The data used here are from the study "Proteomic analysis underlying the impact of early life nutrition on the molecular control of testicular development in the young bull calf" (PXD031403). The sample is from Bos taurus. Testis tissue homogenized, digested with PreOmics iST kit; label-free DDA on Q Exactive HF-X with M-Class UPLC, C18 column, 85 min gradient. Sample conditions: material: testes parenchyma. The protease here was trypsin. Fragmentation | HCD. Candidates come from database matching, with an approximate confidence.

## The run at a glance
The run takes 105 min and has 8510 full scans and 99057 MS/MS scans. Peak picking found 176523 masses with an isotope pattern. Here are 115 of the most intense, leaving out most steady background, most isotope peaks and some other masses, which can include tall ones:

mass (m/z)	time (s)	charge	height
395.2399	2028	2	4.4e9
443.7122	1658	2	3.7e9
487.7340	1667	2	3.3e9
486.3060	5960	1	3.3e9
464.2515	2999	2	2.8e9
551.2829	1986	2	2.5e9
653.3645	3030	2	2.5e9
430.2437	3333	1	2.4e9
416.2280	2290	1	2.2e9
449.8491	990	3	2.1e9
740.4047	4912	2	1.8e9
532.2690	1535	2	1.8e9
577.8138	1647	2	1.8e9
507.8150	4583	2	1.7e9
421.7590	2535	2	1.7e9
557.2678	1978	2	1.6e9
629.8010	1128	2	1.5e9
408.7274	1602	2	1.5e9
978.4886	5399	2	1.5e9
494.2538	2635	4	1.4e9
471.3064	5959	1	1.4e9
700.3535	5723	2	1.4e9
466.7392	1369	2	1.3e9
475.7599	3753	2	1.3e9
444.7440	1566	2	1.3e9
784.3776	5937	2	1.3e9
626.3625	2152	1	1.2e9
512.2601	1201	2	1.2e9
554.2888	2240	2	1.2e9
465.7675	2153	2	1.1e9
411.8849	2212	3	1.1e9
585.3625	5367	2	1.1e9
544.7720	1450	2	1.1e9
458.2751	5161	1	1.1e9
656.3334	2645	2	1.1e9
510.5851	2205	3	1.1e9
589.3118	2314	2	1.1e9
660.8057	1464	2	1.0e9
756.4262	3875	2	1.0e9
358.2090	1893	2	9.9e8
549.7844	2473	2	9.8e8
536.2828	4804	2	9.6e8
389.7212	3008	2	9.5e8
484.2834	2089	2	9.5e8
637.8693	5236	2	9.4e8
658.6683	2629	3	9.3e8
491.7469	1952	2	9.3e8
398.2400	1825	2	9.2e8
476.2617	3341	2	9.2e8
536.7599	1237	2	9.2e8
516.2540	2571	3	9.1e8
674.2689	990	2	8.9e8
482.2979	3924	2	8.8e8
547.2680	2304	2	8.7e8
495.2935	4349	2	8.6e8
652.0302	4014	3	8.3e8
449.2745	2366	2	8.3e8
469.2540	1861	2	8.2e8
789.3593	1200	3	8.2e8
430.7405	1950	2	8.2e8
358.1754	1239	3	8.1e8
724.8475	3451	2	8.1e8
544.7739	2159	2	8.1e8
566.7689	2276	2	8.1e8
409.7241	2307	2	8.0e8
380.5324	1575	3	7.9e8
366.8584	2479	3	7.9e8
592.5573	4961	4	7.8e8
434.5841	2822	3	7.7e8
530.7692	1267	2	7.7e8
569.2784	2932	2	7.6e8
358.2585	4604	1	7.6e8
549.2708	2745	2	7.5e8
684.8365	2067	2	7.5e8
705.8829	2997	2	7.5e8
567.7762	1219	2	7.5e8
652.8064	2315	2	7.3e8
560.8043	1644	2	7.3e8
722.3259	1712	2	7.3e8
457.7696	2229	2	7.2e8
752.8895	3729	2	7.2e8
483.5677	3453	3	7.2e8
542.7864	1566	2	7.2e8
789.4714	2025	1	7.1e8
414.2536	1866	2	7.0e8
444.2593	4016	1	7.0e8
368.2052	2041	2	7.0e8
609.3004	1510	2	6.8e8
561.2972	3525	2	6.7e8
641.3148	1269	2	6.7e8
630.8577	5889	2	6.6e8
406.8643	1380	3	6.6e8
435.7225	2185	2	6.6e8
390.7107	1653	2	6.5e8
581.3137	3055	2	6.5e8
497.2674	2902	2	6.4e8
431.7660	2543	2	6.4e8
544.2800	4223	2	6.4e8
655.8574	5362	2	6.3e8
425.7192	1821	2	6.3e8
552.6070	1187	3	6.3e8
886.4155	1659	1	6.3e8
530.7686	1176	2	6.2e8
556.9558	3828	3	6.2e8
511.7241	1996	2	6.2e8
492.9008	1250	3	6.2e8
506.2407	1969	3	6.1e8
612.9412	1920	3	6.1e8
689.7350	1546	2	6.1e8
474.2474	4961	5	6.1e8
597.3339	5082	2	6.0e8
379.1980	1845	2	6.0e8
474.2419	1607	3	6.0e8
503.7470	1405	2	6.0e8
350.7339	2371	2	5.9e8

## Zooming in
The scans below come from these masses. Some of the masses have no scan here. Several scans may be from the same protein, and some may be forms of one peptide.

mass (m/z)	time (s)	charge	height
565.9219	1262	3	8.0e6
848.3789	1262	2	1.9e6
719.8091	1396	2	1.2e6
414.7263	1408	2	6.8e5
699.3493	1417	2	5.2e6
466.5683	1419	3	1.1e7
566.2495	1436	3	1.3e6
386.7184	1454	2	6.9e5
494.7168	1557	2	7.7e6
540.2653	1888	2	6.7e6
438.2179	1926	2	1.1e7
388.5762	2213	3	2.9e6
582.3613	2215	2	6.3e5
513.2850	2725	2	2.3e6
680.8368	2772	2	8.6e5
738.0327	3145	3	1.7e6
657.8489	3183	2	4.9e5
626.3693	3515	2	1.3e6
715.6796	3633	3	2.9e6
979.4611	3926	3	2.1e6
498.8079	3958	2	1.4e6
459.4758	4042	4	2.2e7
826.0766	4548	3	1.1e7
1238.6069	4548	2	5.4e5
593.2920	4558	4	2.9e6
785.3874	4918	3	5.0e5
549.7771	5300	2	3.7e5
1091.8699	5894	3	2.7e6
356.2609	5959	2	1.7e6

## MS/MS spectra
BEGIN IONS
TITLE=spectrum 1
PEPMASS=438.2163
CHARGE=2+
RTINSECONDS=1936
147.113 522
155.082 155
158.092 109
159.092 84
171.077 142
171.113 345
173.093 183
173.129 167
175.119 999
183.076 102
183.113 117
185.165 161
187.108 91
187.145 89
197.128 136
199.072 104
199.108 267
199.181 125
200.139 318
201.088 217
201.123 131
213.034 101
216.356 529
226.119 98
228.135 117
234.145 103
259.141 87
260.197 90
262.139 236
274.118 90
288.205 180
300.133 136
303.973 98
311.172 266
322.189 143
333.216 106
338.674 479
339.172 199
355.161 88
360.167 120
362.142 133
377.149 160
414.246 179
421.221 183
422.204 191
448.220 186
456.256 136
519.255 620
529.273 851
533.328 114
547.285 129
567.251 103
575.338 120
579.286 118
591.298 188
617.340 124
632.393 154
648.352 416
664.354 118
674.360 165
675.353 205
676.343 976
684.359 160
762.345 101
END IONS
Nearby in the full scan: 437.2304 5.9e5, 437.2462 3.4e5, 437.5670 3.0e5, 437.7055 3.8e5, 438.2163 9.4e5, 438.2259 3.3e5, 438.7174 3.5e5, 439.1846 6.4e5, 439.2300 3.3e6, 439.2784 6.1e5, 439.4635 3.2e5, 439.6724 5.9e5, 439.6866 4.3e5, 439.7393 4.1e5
Annotation: {"y1": 147.113, "y2": 262.139, "y3": 448.220, "y4": 519.255, "y6": 675.353, "b2": 201.088, "b2-H2O": 183.076, "b4-H2O": 339.172, "a2": 173.093, "imm(W)": 159.092}
Candidate sequences: {"EAGVAWDK": "99%"}

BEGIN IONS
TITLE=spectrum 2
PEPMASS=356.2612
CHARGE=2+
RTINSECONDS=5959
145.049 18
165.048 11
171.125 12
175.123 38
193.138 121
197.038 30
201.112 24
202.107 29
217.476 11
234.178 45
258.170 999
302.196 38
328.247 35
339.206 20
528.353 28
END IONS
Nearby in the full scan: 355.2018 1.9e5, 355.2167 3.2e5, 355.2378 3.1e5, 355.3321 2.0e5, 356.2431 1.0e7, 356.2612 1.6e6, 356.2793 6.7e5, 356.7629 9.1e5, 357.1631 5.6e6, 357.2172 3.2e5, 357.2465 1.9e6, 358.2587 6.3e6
Annotation: no assignments
Candidate sequences: unassigned

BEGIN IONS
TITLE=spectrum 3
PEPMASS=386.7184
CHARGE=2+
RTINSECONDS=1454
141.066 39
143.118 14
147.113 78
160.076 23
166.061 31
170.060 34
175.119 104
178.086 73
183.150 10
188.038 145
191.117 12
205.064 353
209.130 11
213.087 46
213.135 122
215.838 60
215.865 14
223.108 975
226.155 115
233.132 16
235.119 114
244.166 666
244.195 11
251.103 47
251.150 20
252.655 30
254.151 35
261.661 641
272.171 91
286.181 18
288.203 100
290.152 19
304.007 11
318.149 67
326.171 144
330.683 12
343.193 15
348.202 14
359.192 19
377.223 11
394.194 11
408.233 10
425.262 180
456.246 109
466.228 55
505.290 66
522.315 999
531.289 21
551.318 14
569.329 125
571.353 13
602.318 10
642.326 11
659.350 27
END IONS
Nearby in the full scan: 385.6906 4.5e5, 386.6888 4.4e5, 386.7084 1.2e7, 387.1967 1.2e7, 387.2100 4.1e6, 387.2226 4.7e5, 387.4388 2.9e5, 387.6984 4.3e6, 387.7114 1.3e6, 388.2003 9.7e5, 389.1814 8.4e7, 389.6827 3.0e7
Annotation: {"y1": 175.119, "y2": 288.203, "y5": 602.318, "y6": 659.350, "y6-NH3": 642.326, "a2": 143.118}
Candidate sequences: {"LGGQEIR": "55%"}

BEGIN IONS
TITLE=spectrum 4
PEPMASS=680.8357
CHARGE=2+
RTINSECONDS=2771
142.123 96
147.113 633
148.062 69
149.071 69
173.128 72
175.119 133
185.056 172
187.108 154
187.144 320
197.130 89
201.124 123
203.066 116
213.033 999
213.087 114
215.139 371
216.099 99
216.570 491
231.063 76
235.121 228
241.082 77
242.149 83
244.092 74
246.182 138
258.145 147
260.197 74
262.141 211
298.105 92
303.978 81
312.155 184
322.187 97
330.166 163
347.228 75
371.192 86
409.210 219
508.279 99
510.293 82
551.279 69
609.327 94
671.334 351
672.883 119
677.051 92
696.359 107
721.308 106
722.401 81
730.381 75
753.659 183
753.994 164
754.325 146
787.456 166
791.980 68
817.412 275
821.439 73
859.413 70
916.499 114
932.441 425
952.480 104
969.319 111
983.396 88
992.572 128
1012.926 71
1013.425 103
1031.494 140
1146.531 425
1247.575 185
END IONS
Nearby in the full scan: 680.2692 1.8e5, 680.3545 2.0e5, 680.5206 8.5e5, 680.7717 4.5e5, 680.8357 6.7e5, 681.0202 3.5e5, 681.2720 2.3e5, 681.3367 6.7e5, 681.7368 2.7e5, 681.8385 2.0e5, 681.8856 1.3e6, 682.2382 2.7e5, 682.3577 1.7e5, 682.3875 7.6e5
Annotation: {"y1": 147.113, "y2": 246.182, "y3": 347.228, "y4": 510.293, "y6": 730.381, "y7": 817.412, "y7 2+": 409.210, "y8": 932.441, "y9": 1031.494, "y10": 1146.531, "y11": 1247.575, "b2": 215.139, "b3": 330.166, "b2-H2O": 197.130, "b3-H2O": 312.155, "a2": 187.144}
Candidate sequences: {"ITDVDSGYYTVK": "99%"}

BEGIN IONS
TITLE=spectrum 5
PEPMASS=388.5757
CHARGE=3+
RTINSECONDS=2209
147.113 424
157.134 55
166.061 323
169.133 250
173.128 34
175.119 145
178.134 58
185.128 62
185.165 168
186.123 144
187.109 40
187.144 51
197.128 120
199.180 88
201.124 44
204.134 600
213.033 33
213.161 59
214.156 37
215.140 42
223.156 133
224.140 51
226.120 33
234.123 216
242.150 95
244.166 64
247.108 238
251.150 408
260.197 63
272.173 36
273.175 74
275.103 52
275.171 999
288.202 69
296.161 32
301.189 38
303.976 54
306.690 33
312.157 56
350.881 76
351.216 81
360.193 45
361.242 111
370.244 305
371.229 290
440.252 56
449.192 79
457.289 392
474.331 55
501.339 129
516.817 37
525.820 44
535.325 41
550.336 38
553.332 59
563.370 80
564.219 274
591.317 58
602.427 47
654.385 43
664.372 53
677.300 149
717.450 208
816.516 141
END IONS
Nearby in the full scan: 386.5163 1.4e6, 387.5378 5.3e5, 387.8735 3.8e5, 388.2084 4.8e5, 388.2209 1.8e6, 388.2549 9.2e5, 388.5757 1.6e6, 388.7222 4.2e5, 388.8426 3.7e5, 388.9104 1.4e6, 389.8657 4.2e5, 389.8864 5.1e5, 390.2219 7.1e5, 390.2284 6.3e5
Annotation: {"y1": 147.113, "y2": 260.197, "y3": 361.242, "y4": 474.331, "y5": 602.427, "y6": 717.450, "y7": 816.516, "y8 2+": 457.289, "y9 2+": 525.820, "y9 3+": 350.881, "b2": 251.150, "b4 2+": 224.140, "y9-H2O 2+": 516.817, "a2": 223.156, "internal-PVD": 312.157, "internal-PVDK": 440.252, "internal-PVDKL": 553.332, "internal-PVDKLT": 654.385, "y9 3+ iso1": 351.216}
Candidate sequences: {"IHPVDKLTIK": "99%"}

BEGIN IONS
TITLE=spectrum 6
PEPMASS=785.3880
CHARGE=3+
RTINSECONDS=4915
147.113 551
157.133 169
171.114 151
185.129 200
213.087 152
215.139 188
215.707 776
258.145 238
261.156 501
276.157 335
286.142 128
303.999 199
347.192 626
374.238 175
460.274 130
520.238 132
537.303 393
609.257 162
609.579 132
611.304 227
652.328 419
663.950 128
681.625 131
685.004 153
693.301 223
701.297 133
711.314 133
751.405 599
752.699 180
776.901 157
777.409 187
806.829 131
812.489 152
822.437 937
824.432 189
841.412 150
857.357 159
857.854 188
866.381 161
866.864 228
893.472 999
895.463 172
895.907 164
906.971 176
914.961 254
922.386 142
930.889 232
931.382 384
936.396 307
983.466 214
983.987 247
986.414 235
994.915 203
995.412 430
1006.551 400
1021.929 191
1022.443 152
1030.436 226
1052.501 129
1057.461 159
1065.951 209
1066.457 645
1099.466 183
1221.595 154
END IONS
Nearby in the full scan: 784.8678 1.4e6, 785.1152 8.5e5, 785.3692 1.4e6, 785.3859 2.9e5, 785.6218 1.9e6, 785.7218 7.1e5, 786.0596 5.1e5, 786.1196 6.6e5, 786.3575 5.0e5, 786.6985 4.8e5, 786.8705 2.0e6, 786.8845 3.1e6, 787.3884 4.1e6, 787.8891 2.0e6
Annotation: {"y1": 147.113, "y2": 276.157, "y12 2+": 776.901, "y13 2+": 841.412, "y14 2+": 914.961, "y16 3+": 685.004, "b2": 171.114, "b16 2+": 983.466, "y2-H2O": 258.145, "y12 2+ iso1": 777.409}
Candidate sequences: {"VAMSHFEPNEYIRYDLLEK": "90%"}

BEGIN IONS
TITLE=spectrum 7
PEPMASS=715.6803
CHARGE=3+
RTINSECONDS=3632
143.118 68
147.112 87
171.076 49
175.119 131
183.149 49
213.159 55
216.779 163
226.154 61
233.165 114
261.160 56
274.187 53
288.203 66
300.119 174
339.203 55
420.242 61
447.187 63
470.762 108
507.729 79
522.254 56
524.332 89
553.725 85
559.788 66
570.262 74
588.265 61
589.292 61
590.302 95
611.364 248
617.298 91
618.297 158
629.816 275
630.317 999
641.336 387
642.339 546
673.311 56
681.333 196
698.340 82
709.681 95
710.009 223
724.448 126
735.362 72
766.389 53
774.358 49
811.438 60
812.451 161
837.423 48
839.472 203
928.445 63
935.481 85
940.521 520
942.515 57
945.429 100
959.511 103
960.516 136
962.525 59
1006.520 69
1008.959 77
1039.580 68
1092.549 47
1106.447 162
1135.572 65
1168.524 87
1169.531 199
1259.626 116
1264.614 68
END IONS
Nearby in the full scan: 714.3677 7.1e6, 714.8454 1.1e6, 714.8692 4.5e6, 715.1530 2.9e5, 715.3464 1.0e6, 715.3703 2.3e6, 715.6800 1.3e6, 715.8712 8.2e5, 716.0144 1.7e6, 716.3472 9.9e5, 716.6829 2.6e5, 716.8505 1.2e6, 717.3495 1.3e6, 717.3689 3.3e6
Annotation: {"y1": 175.119, "y2": 274.187, "y4": 524.332, "y5": 611.364, "y6": 724.448, "y7": 839.472, "y7 2+": 420.242, "y8": 940.521, "y8 2+": 470.762, "y9": 1039.580, "y19 2+": 1008.959, "b2": 226.154, "b11": 1106.447, "b11 2+": 553.725, "precursor-H2O 3+": 709.681, "precursor-NH3 3+": 710.009}
Candidate sequences: {"KPTDGASSSN[Deamidated]C[Carbamidomethyl]VTDISHLVR": "70%"}

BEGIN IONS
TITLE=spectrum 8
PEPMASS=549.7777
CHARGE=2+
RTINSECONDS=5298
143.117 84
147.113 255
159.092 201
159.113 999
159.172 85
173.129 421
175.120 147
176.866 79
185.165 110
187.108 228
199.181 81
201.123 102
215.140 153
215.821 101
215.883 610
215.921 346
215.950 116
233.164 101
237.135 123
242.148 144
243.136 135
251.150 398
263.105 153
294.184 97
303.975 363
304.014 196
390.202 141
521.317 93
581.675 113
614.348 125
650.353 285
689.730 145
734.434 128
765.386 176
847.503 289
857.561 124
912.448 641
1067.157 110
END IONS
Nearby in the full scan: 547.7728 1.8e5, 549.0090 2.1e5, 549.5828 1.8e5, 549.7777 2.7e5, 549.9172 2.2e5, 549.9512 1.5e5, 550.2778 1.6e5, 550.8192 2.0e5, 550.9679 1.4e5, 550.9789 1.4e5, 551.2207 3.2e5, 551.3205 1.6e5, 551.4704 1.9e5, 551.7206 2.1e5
Annotation: {"y1": 147.113, "y3": 390.202, "y5": 650.353, "y6": 765.386, "y7": 912.448, "b2": 187.108, "y4-H2O 2+": 243.136, "a2": 159.113}
Candidate sequences: {"SVFDFLNEK": "99%"}

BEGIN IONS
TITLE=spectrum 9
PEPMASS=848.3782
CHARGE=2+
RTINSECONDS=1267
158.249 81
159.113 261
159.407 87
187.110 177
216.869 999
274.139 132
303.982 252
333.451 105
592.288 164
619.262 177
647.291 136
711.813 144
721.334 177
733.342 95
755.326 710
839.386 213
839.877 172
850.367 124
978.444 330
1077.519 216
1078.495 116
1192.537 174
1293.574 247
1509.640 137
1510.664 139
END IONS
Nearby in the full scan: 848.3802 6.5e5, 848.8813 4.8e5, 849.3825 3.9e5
Annotation: {"y4": 592.288, "y5": 721.334, "y6": 850.367, "y7": 978.444, "y8": 1077.519, "y9": 1192.537, "y10": 1293.574, "y10 2+": 647.291, "y11 2+": 711.813, "y12": 1509.640, "y12 2+": 755.326, "b2": 187.110, "b3": 274.139, "b6": 619.262, "a2": 159.113, "precursor-H2O 2+": 839.386, "precursor-NH3 2+": 839.877}
Candidate sequences: {"SVSETDVQEEC[Carbamidomethyl]REK": "99%"}

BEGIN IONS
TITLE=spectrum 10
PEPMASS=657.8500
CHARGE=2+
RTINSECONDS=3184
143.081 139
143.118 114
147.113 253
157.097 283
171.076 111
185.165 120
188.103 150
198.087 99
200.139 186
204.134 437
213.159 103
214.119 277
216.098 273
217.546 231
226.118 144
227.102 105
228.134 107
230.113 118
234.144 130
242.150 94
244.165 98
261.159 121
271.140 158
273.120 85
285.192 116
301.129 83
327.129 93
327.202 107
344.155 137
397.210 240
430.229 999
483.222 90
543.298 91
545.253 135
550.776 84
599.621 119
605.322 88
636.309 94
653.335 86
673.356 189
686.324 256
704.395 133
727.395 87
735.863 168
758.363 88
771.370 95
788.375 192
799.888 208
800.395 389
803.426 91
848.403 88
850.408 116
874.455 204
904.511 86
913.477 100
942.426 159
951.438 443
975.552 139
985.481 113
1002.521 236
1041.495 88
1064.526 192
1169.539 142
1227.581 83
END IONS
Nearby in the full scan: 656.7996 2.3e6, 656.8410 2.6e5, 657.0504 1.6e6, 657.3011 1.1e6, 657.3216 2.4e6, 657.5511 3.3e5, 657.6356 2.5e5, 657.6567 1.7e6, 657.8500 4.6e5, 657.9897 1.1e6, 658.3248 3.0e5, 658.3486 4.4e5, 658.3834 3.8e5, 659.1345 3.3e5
Annotation: {"y1": 147.113, "y7": 803.426, "y8": 874.455, "y9": 1002.521, "b2": 143.081, "b3": 214.119, "y9-NH3": 985.481}
Candidate sequences: {"AAAVQADDVDVLK": "90%"}
Likely also present: VLQATVVAVGSGSK [z=2] - b2 213.159, y2 234.144, y7 605.322, y8 704.395, y10 904.511, y11 975.552

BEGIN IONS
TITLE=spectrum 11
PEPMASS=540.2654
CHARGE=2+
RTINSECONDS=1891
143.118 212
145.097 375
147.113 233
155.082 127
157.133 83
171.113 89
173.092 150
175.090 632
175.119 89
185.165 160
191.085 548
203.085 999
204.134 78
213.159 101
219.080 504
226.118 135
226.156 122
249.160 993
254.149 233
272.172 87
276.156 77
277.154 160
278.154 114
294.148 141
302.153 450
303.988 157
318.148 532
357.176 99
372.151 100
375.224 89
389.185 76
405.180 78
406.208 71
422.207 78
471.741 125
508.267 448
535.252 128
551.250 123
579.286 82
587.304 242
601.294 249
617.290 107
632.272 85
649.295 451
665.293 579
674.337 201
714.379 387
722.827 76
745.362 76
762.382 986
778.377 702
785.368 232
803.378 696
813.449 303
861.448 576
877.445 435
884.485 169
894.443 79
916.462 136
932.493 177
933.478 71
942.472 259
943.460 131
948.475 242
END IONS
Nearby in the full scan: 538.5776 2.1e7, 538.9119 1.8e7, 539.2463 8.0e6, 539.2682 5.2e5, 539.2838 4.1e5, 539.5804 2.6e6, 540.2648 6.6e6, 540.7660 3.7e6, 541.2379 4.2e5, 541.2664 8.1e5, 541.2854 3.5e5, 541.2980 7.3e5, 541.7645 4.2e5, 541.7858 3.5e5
Annotation: {"y1": 147.113, "y2": 294.148, "y3": 422.207, "y4": 551.250, "y5": 665.293, "y6": 778.377, "y7": 877.445, "y8": 948.475, "b2": 203.085, "b3": 302.153, "y3-NH3": 405.180, "y5-CH4SO": 601.294, "y6-CH4SO": 714.379, "y7-CH4SO": 813.449, "y8-CH4SO": 884.485, "a2": 175.090, "precursor-CH4SO 2+": 508.267, "internal-LNE": 357.176, "internal-NEQ": 372.151}
Candidate sequences: {"MAVLNEQM[Oxidation]K": "80%", "M[Oxidation]AVLNEQMK": "15%"}
These differ only in where the modification sits.

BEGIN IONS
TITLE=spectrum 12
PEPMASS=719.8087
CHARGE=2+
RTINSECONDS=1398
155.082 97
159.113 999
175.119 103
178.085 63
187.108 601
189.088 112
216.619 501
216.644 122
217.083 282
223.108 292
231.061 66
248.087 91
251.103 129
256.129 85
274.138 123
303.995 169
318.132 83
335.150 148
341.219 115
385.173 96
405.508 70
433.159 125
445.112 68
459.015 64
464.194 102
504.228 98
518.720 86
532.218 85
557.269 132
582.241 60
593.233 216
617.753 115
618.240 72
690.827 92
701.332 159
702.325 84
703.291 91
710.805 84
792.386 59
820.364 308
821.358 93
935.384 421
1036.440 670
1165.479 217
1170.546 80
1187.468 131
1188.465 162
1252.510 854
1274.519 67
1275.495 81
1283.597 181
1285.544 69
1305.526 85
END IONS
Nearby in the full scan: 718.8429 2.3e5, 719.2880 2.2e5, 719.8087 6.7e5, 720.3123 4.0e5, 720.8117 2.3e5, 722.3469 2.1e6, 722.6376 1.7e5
Compared with scan 9, the neutral mass is about 257.14 Da lighter. The peaks in common include that scan's b2 and b3. Shifted by that mass: that scan's y4 to 335.150 (y2 here), y5 to 464.194 (y3 here), y6 to 593.233 (y4 here), y8 to 820.364 (y6 here), y9 to 935.384 (y7 here).
Annotation: {"y1": 175.119, "y2": 335.150, "y3": 464.194, "y4": 593.233, "y6": 820.364, "y7": 935.384, "y8": 1036.440, "y8 2+": 518.720, "y9": 1165.479, "y10": 1252.510, "b2": 187.108, "b3": 274.138, "b5": 504.228, "y5-H2O": 703.291, "y10-H2O 2+": 617.753, "y10-NH3 2+": 618.240, "b3-H2O": 256.129, "b4-H2O": 385.173, "a2": 159.113, "precursor-H2O 2+": 710.805, "internal-SE-CO": 189.088, "internal-SE": 217.083, "internal-SET": 318.132, "internal-SETD": 433.159}
Candidate sequences: {"SVSETDVQEEC[Carbamidomethyl]R": "99%"}

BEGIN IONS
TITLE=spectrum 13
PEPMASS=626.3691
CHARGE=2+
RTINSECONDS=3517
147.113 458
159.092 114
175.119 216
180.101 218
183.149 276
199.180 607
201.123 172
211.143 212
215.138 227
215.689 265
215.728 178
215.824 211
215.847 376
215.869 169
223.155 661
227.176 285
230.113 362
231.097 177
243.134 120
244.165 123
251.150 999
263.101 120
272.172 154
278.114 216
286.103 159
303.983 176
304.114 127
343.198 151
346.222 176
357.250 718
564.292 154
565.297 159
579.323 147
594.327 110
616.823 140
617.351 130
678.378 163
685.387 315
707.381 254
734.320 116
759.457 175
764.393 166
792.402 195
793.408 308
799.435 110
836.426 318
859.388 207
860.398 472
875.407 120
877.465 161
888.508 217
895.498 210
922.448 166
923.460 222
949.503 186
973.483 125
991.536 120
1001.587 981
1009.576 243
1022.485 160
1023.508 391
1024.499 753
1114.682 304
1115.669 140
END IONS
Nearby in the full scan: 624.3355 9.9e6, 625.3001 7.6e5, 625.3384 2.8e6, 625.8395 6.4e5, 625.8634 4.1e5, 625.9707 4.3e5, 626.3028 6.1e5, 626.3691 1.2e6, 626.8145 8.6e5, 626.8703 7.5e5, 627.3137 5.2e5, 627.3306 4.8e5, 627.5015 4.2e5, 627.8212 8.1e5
Annotation: {"y1": 147.113, "y3": 357.250, "y7": 759.457, "y8": 888.508, "y9": 1001.587, "y10": 1114.682, "b2": 251.150, "b5": 594.327, "b8": 895.498, "b3-H2O": 346.222, "b7-H2O": 764.393, "b8-H2O": 877.465, "a2": 223.155}
Candidate sequences: {"HLLETSTLPIK": "99%"}
Likely also present: SSELEQYLQR [z=2] - y1 175.119, b3 304.114, y4 579.323, y5 707.381, y6 836.426

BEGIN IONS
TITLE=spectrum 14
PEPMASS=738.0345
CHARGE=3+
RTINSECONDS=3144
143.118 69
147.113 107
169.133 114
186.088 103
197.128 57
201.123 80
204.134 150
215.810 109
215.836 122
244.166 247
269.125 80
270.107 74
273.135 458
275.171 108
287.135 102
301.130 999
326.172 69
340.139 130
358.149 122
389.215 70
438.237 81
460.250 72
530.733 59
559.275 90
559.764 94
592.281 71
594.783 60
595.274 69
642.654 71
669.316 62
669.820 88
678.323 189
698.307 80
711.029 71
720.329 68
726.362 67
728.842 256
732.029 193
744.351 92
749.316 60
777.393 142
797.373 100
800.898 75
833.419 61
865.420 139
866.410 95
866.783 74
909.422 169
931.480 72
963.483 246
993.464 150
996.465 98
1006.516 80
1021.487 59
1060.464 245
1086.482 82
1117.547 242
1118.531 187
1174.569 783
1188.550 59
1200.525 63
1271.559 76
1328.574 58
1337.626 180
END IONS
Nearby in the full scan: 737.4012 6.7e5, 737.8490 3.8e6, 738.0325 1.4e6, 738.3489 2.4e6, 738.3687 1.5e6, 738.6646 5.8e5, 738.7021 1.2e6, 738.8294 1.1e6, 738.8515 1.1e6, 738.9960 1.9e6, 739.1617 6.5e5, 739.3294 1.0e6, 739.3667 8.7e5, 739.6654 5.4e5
Annotation: {"y1": 147.113, "y2": 244.166, "y5 2+": 273.135, "y7": 749.316, "y10": 1060.464, "y10 2+": 530.733, "y11": 1188.550, "y11 2+": 594.783, "y14 2+": 744.351, "y15 2+": 800.898, "y16 2+": 865.420, "y18 2+": 963.483, "y18 3+": 642.654, "b2": 186.088, "b3": 287.135, "y10-CH4SO": 996.465, "y16-CH4SO 2+": 833.419, "y18-CH4SO 2+": 931.480, "b3-H2O": 269.125, "b3-NH3": 270.107, "b6-NH3": 595.274, "b10-H2O": 1006.516, "precursor-H2O 3+": 732.029, "internal-PVE": 326.172}
Candidate sequences: {"QGTPVEIEAVKPVDM[Oxidation]GGDEPK": "99%"}
Likely also present: HYGPGWVSMANAGK [z=2] - y2 204.134, y3 275.171, b2 301.130, b3 358.149, y4 389.215, y5 460.250, y7 678.323, b6 698.307, y8 777.393, b7 797.373, b10 1086.482, y11 1117.547, y12 1174.569, b11 1200.525, b12 1271.559, y13 1337.626

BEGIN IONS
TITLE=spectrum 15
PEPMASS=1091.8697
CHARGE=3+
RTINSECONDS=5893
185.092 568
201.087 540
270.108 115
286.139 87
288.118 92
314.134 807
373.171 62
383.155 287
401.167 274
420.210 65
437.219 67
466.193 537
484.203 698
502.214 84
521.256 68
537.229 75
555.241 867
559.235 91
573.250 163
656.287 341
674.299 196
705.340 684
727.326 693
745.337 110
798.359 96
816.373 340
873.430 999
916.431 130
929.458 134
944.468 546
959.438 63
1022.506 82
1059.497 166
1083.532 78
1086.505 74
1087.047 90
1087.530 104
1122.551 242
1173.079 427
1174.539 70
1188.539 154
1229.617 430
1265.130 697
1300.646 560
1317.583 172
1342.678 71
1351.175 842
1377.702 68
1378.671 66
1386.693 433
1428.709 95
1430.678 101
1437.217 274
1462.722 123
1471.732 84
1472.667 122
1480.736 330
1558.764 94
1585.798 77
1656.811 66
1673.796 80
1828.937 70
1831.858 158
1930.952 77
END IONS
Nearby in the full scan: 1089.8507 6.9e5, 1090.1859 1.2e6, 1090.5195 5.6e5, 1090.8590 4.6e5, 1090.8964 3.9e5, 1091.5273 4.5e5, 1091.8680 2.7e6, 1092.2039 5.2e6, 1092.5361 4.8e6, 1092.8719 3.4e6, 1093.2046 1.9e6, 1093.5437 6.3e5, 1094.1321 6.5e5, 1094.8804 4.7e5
Annotation: {"y4": 420.210, "y5": 521.256, "y7": 705.340, "y9": 873.430, "y9 2+": 437.219, "y10": 944.468, "y11": 1059.497, "y12": 1188.539, "y13": 1317.583, "y14": 1430.678, "y15": 1558.764, "y16": 1673.796, "y18": 1831.858, "y18 2+": 916.431, "y20 2+": 1022.506, "y22 2+": 1122.551, "y23 2+": 1173.079, "y24 2+": 1229.617, "y25 2+": 1265.130, "y26 2+": 1300.646, "y27 2+": 1351.175, "y28 2+": 1386.693, "y29 2+": 1437.217, "y30 2+": 1480.736, "b2": 185.092, "b3": 314.134, "b4": 401.167, "b5": 502.214, "b6": 573.250, "b7": 674.299, "b8": 745.337, "b9": 816.373, "b10": 929.458, "y29-NH3 2+": 1428.709, "y30-H2O 2+": 1471.732, "b4-H2O": 383.155, "b5-H2O": 484.203, "b6-H2O": 555.241, "b7-H2O": 656.287, "b8-H2O": 727.326, "b9-H2O": 798.359, "b12-H2O": 1083.532, "a3": 286.139, "a4": 373.171, "internal-AE": 201.087, "internal-AES-H2O": 270.108, "internal-AES": 288.118, "internal-PSTSAD": 559.235}
Candidate sequences: {"[Acetyl]-AAESTATAAITAELVSADKIEEDAPAPSTSADK": "99%"}

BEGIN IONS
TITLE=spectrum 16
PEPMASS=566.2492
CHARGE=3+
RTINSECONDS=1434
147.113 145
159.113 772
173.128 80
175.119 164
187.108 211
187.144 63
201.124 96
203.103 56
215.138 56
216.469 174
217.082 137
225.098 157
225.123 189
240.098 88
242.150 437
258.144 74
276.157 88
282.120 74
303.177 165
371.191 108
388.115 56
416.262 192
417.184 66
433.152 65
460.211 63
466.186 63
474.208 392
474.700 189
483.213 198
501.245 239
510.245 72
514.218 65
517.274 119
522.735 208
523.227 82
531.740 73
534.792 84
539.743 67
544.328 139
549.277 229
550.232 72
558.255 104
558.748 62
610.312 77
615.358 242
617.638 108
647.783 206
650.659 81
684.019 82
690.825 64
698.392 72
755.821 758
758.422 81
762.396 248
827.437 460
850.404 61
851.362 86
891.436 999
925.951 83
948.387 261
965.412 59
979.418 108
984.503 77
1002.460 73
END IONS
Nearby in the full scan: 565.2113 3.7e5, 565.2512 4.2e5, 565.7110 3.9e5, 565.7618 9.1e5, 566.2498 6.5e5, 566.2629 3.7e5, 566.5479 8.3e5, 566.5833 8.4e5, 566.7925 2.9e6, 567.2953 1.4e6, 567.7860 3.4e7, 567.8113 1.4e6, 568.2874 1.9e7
Relative to scan 9, this peptide measures about 0.98 Da heavier. The peaks in common include that scan's b2. Shifted by that mass, divided by the ion's charge: scan 9's y7 to 979.418, y10 2+ to 647.783, y12 2+ to 755.821.
Annotation: {"y1": 147.113, "y2": 276.157, "y7": 979.418, "y8 2+": 539.743, "y10 2+": 647.783, "y12 2+": 755.821, "b2": 187.108, "y2-H2O": 258.144, "a2": 159.113}
Candidate sequences: {"SVSETDVQ[Deamidated]EEC[Carbamidomethyl]REK": "55%"}

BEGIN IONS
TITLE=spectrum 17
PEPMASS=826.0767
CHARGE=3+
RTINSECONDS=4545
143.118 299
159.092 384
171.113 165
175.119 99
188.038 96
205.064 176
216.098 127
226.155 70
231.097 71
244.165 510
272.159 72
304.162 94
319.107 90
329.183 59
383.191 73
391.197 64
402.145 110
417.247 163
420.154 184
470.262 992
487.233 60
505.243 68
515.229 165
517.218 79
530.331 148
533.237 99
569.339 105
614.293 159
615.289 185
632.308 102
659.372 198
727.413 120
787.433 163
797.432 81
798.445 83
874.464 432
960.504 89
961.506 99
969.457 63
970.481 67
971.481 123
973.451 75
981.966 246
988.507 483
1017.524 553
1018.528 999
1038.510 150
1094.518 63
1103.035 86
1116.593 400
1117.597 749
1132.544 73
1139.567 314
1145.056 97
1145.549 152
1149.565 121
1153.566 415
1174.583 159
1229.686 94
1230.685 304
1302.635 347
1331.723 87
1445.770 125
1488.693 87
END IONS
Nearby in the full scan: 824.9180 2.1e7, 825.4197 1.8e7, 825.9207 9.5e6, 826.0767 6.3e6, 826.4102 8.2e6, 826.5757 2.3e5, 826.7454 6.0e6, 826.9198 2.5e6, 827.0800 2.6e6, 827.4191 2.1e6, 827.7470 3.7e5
Annotation: {"y1": 175.119, "y2": 304.162, "y3": 417.247, "y4": 530.331, "y5": 659.372, "y6": 787.433, "y7": 874.464, "y8": 988.507, "y9": 1174.583, "y16 2+": 981.966, "y17 2+": 1038.510, "y18 2+": 1103.035, "y19 2+": 1153.566, "b2": 171.113, "b3": 272.159, "b7": 727.413, "b11": 1139.567, "b12": 1302.635, "b13": 1488.693, "y8-NH3": 971.481, "y16-NH3 2+": 973.451, "y18-NH3 2+": 1094.518, "y19-NH3 2+": 1145.056, "b4-H2O": 383.191, "a2": 143.118, "a3": 244.165, "internal-SQ": 216.098, "internal-TE": 231.097, "imm(W)": 159.092, "y19-NH3 2+ iso1": 1145.549}
Candidate sequences: {"AVTELGRPDAEYWNSQEILER": "99%"}
Likely also present: GM[Oxidation]NTLVGYDLVPEPK [z=2] - b2 205.064, b3 319.107, b4 420.154, y4 470.262, b5 533.237, b6 632.308, y8 960.504, y9 1017.524, y10 1116.593, y11 1229.686

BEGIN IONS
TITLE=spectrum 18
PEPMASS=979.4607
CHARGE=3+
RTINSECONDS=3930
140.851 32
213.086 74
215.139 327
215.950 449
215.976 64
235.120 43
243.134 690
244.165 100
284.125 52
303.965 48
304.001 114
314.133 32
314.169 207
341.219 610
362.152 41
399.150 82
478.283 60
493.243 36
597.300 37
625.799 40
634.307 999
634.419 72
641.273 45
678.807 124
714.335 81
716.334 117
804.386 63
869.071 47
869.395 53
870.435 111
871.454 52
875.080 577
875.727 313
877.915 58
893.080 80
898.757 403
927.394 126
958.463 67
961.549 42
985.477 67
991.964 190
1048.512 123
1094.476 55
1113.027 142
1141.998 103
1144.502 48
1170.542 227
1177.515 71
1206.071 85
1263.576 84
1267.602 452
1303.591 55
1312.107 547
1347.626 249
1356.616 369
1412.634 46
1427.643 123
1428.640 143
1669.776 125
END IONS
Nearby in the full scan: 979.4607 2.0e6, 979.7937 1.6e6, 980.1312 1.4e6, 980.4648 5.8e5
Annotation: {"y2": 244.165, "y3": 341.219, "y4": 478.283, "y7": 870.435, "y8": 985.477, "y8 2+": 493.243, "y10": 1170.542, "y11": 1267.602, "y11 2+": 634.307, "y17 2+": 991.964, "y18 2+": 1048.512, "y19 2+": 1113.027, "y21 2+": 1206.071, "y22 2+": 1263.576, "y23 2+": 1312.107, "y24 2+": 1347.626, "y24 3+": 898.757, "b2": 243.134, "b3": 314.169, "b15": 1669.776, "y11-NH3 2+": 625.799, "y23-NH3 2+": 1303.591, "a2": 215.139, "internal-PD": 213.086, "internal-HP": 235.120, "internal-APD": 284.125, "internal-PDAD": 399.150, "internal-PDADEL": 641.273, "internal-PRAEFD": 716.334}
Candidate sequences: {"LEAPDADELPRAEFDPGQDTYQHPPK": "99%"}

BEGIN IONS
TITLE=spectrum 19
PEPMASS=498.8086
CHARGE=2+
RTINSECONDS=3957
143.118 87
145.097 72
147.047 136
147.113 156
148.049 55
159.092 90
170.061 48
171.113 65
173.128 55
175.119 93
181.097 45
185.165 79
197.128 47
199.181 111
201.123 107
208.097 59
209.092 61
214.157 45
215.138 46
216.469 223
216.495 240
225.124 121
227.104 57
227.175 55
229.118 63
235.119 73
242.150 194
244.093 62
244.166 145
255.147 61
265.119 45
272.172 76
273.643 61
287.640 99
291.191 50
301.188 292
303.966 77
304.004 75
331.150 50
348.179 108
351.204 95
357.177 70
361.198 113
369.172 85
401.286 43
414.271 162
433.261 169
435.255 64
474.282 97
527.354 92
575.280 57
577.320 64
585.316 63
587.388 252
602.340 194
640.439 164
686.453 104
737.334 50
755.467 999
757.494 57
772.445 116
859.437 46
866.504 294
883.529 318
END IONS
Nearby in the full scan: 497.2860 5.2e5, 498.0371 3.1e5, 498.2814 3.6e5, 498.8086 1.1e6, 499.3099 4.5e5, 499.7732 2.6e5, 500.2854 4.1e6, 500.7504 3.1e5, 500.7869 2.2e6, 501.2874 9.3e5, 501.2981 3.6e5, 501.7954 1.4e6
Annotation: {"y1": 147.113, "y2": 244.166, "y3": 301.188, "y4": 414.271, "y5": 527.354, "y6": 640.439, "y7": 755.467, "y8": 883.529, "b2": 242.150, "b3": 357.177, "y8-NH3": 866.504, "y8-H2O 2+": 433.261, "b2-NH3": 225.124, "a2": 214.157, "internal-LG-CO": 143.118, "internal-LG": 171.113, "internal-LL-CO": 199.181, "internal-DL-CO": 201.123, "internal-LL": 227.175, "internal-DL": 229.118, "internal-QD": 244.093}
Candidate sequences: {"LQDLLLGPK": "99%"}

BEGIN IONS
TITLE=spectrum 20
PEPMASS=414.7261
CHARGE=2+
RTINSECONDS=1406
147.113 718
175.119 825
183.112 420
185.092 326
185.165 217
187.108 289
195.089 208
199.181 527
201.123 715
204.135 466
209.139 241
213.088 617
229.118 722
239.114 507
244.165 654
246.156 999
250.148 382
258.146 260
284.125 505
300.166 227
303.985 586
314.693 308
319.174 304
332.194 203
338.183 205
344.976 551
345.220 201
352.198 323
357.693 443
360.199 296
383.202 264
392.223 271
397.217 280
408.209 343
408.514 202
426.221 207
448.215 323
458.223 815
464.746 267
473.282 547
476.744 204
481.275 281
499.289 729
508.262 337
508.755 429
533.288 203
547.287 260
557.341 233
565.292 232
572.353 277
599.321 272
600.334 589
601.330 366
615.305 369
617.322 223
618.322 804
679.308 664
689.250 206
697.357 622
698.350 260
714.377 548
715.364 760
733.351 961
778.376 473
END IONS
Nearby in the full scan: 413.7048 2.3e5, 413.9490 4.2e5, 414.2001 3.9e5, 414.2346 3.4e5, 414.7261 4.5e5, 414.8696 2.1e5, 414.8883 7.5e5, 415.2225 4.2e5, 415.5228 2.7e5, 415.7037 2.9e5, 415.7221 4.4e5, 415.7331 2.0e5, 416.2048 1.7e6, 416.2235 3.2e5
Annotation: {"y1": 147.113, "y2": 244.165, "y5": 499.289, "y5 2+": 250.148, "y6": 600.334, "y7": 715.364, "b2": 229.118, "y5-H2O": 481.275, "y7-H2O": 697.357, "a2": 201.123}
Candidate sequences: {"IDTPGTPK": "90%"}

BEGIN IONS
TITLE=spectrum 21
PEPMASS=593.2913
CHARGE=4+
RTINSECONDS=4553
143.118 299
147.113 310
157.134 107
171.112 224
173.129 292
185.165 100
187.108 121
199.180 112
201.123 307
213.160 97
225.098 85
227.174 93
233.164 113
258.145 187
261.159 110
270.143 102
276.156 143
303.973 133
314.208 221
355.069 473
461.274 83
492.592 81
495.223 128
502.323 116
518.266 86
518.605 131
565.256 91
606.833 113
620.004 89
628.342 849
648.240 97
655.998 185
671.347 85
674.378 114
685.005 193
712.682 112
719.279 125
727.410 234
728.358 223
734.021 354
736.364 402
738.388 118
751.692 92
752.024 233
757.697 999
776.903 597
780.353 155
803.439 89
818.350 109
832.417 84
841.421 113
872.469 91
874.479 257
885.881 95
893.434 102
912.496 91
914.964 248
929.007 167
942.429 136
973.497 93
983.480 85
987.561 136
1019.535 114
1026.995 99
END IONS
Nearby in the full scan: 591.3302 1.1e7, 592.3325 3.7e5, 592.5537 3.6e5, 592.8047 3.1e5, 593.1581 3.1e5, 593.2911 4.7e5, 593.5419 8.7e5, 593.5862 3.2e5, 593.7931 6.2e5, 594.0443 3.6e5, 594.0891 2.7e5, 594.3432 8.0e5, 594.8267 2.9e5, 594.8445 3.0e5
Compared with scan 6, this peptide measures about 15.99 Da heavier. Recurring here: that scan's b2, y1, y2, y12 2+, y13 2+, y14 2+ and y16 3+.
Annotation: {"y1": 147.113, "y2": 276.156, "y4": 502.323, "y9 2+": 606.833, "y10 2+": 671.347, "y12 2+": 776.903, "y12 3+": 518.266, "y13 2+": 841.421, "y14 2+": 914.964, "y15 2+": 983.480, "y15 3+": 655.998, "y16 2+": 1026.995, "y16 3+": 685.005, "y17 3+": 734.021, "y18 3+": 757.697, "b2": 171.112, "b7": 818.350, "y2-H2O": 258.145, "y13-H2O 2+": 832.417, "a2": 143.118, "y12 3+ iso1": 518.605}
Candidate sequences: {"VAM[Oxidation]SHFEPNEYIRYDLLEK": "99%"}

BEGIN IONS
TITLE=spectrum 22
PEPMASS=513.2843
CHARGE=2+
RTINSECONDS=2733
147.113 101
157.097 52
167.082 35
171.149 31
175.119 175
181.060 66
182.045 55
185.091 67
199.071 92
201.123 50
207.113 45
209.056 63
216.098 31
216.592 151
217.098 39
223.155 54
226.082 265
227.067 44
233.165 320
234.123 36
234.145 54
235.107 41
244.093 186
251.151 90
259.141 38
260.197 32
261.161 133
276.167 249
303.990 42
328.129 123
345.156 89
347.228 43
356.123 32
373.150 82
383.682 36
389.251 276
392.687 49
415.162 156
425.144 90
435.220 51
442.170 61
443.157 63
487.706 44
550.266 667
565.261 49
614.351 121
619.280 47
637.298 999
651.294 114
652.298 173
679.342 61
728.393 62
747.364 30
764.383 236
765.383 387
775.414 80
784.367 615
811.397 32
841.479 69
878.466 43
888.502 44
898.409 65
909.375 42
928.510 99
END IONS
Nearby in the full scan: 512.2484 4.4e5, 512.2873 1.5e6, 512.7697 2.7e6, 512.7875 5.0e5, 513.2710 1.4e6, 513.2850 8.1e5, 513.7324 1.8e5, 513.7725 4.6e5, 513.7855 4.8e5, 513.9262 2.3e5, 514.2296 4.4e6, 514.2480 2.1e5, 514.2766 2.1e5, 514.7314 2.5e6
Annotation: {"y1": 147.113, "y2": 234.145, "y3": 347.228, "y7": 775.414, "y8": 888.502, "b2": 251.151, "b6": 679.342, "a2": 223.155}
Candidate sequences: {"HLDVVDLSK": "90%"}

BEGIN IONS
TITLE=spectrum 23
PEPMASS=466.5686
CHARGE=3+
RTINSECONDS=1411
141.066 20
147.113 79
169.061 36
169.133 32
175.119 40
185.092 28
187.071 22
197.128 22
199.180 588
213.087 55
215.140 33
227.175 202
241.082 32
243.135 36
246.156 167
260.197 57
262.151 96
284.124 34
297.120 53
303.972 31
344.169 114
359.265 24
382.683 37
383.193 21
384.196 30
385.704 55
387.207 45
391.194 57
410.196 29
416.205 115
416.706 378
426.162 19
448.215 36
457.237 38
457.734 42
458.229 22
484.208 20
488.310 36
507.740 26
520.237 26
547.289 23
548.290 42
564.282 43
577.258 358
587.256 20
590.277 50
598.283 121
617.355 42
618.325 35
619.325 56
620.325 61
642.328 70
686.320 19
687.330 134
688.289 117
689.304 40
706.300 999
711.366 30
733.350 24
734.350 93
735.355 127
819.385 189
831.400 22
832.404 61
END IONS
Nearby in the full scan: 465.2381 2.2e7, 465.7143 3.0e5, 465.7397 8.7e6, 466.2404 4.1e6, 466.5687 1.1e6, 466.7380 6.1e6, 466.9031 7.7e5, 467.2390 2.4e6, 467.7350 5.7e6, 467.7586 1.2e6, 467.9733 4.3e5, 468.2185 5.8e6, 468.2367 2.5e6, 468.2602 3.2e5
Annotation: {"y1": 147.113, "y6": 590.277, "y7": 687.330, "y7 2+": 344.169, "b5": 598.283, "b6": 711.366}
Candidate sequences: {"KPDQEIPGAEEGK": "90%"}
Likely also present: LLEGEESR [z=2] - y1 175.119, b2 227.175, y2 262.151, y3 391.194, y4 520.237, y5 577.258, y6 706.300, y7 819.385

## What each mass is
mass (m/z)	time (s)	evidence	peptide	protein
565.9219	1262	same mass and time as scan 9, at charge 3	SVSETDVQEEC[Carbamidomethyl]REK	NASP
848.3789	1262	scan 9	SVSETDVQEEC[Carbamidomethyl]REK	NASP
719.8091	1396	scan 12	SVSETDVQEEC[Carbamidomethyl]R	NASP
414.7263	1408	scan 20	IDTPGTPK	AFTPH
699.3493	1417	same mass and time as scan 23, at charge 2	KPDQEIPGAEEGK	NASP
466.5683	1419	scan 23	KPDQEIPGAEEGK	NASP
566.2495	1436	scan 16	SVSETDVQ[Deamidated]EEC[Carbamidomethyl]REK (uncertain)	NASP, if the peptide is right
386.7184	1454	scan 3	LGGQEIR (uncertain)	-
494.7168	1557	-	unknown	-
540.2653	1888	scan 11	MAVLNEQM[Oxidation]K (site uncertain)	NASP
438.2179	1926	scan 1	EAGVAWDK	INTS1
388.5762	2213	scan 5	IHPVDKLTIK	ACO2
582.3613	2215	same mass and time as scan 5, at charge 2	IHPVDKLTIK	ACO2
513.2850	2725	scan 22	HLDVVDLSK	LRRC57
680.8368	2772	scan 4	ITDVDSGYYTVK	ZGPAT
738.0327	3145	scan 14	QGTPVEIEAVKPVDM[Oxidation]GGDEPK	NASP
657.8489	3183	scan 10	AAAVQADDVDVLK	INTS1
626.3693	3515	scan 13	HLLETSTLPIK	AFTPH
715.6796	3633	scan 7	KPTDGASSSN[Deamidated]C[Carbamidomethyl]VTDISHLVR (uncertain)	NASP, if the peptide is right
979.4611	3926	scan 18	LEAPDADELPRAEFDPGQDTYQHPPK	ACO2
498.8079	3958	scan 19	LQDLLLGPK	INTS1
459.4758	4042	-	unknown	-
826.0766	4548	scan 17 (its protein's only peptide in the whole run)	AVTELGRPDAEYWNSQEILER	BoLA-DRB3(34) (rests on one peptide)
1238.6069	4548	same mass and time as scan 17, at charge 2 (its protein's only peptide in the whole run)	AVTELGRPDAEYWNSQEILER	BoLA-DRB3(34) (rests on one peptide)
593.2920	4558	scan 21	VAM[Oxidation]SHFEPNEYIRYDLLEK	ACO2
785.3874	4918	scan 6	VAMSHFEPNEYIRYDLLEK	ACO2
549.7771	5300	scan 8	SVFDFLNEK	ZGPAT
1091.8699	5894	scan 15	[Acetyl]-AAESTATAAITAELVSADKIEEDAPAPSTSADK	NASP
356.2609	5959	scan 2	unknown	-

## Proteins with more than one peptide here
- Scans 1, 10 and 19: 3 peptides of Integrator complex subunit 1 (INTS1, A0AAA9TV32). These scans cover residues 559-566, 683-695 and 954-962 of its 2189 residues.
- Scans 4 and 8: 2 peptides of Zinc finger CCCH-type with G patch domain-containing protein (ZGPAT, Q17QX2). These scans cover residues 239-250 and 395-403 of its 513 residues.
- Scans 5, 6, 18 and 21: 3 peptides of Aconitate hydratase, mitochondrial (ACO2, P20004). These scans cover residues 32-50, 524-549 and 718-727 of its 780 residues.
- Scans 9, 11, 12, 14, 15 and 23: 6 peptides of Nuclear autoantigenic sperm protein (NASP, Q2T9P4). These scans cover residues 2-34, 231-257, 286-306 and 607-615 of its 777 residues. Scans 7 and 16 may belong here too.
- Scans 13 and 20: 2 peptides of Aftiphilin (AFTPH, E1BE06). These scans cover residues 608-615 and 673-683 of its 962 residues.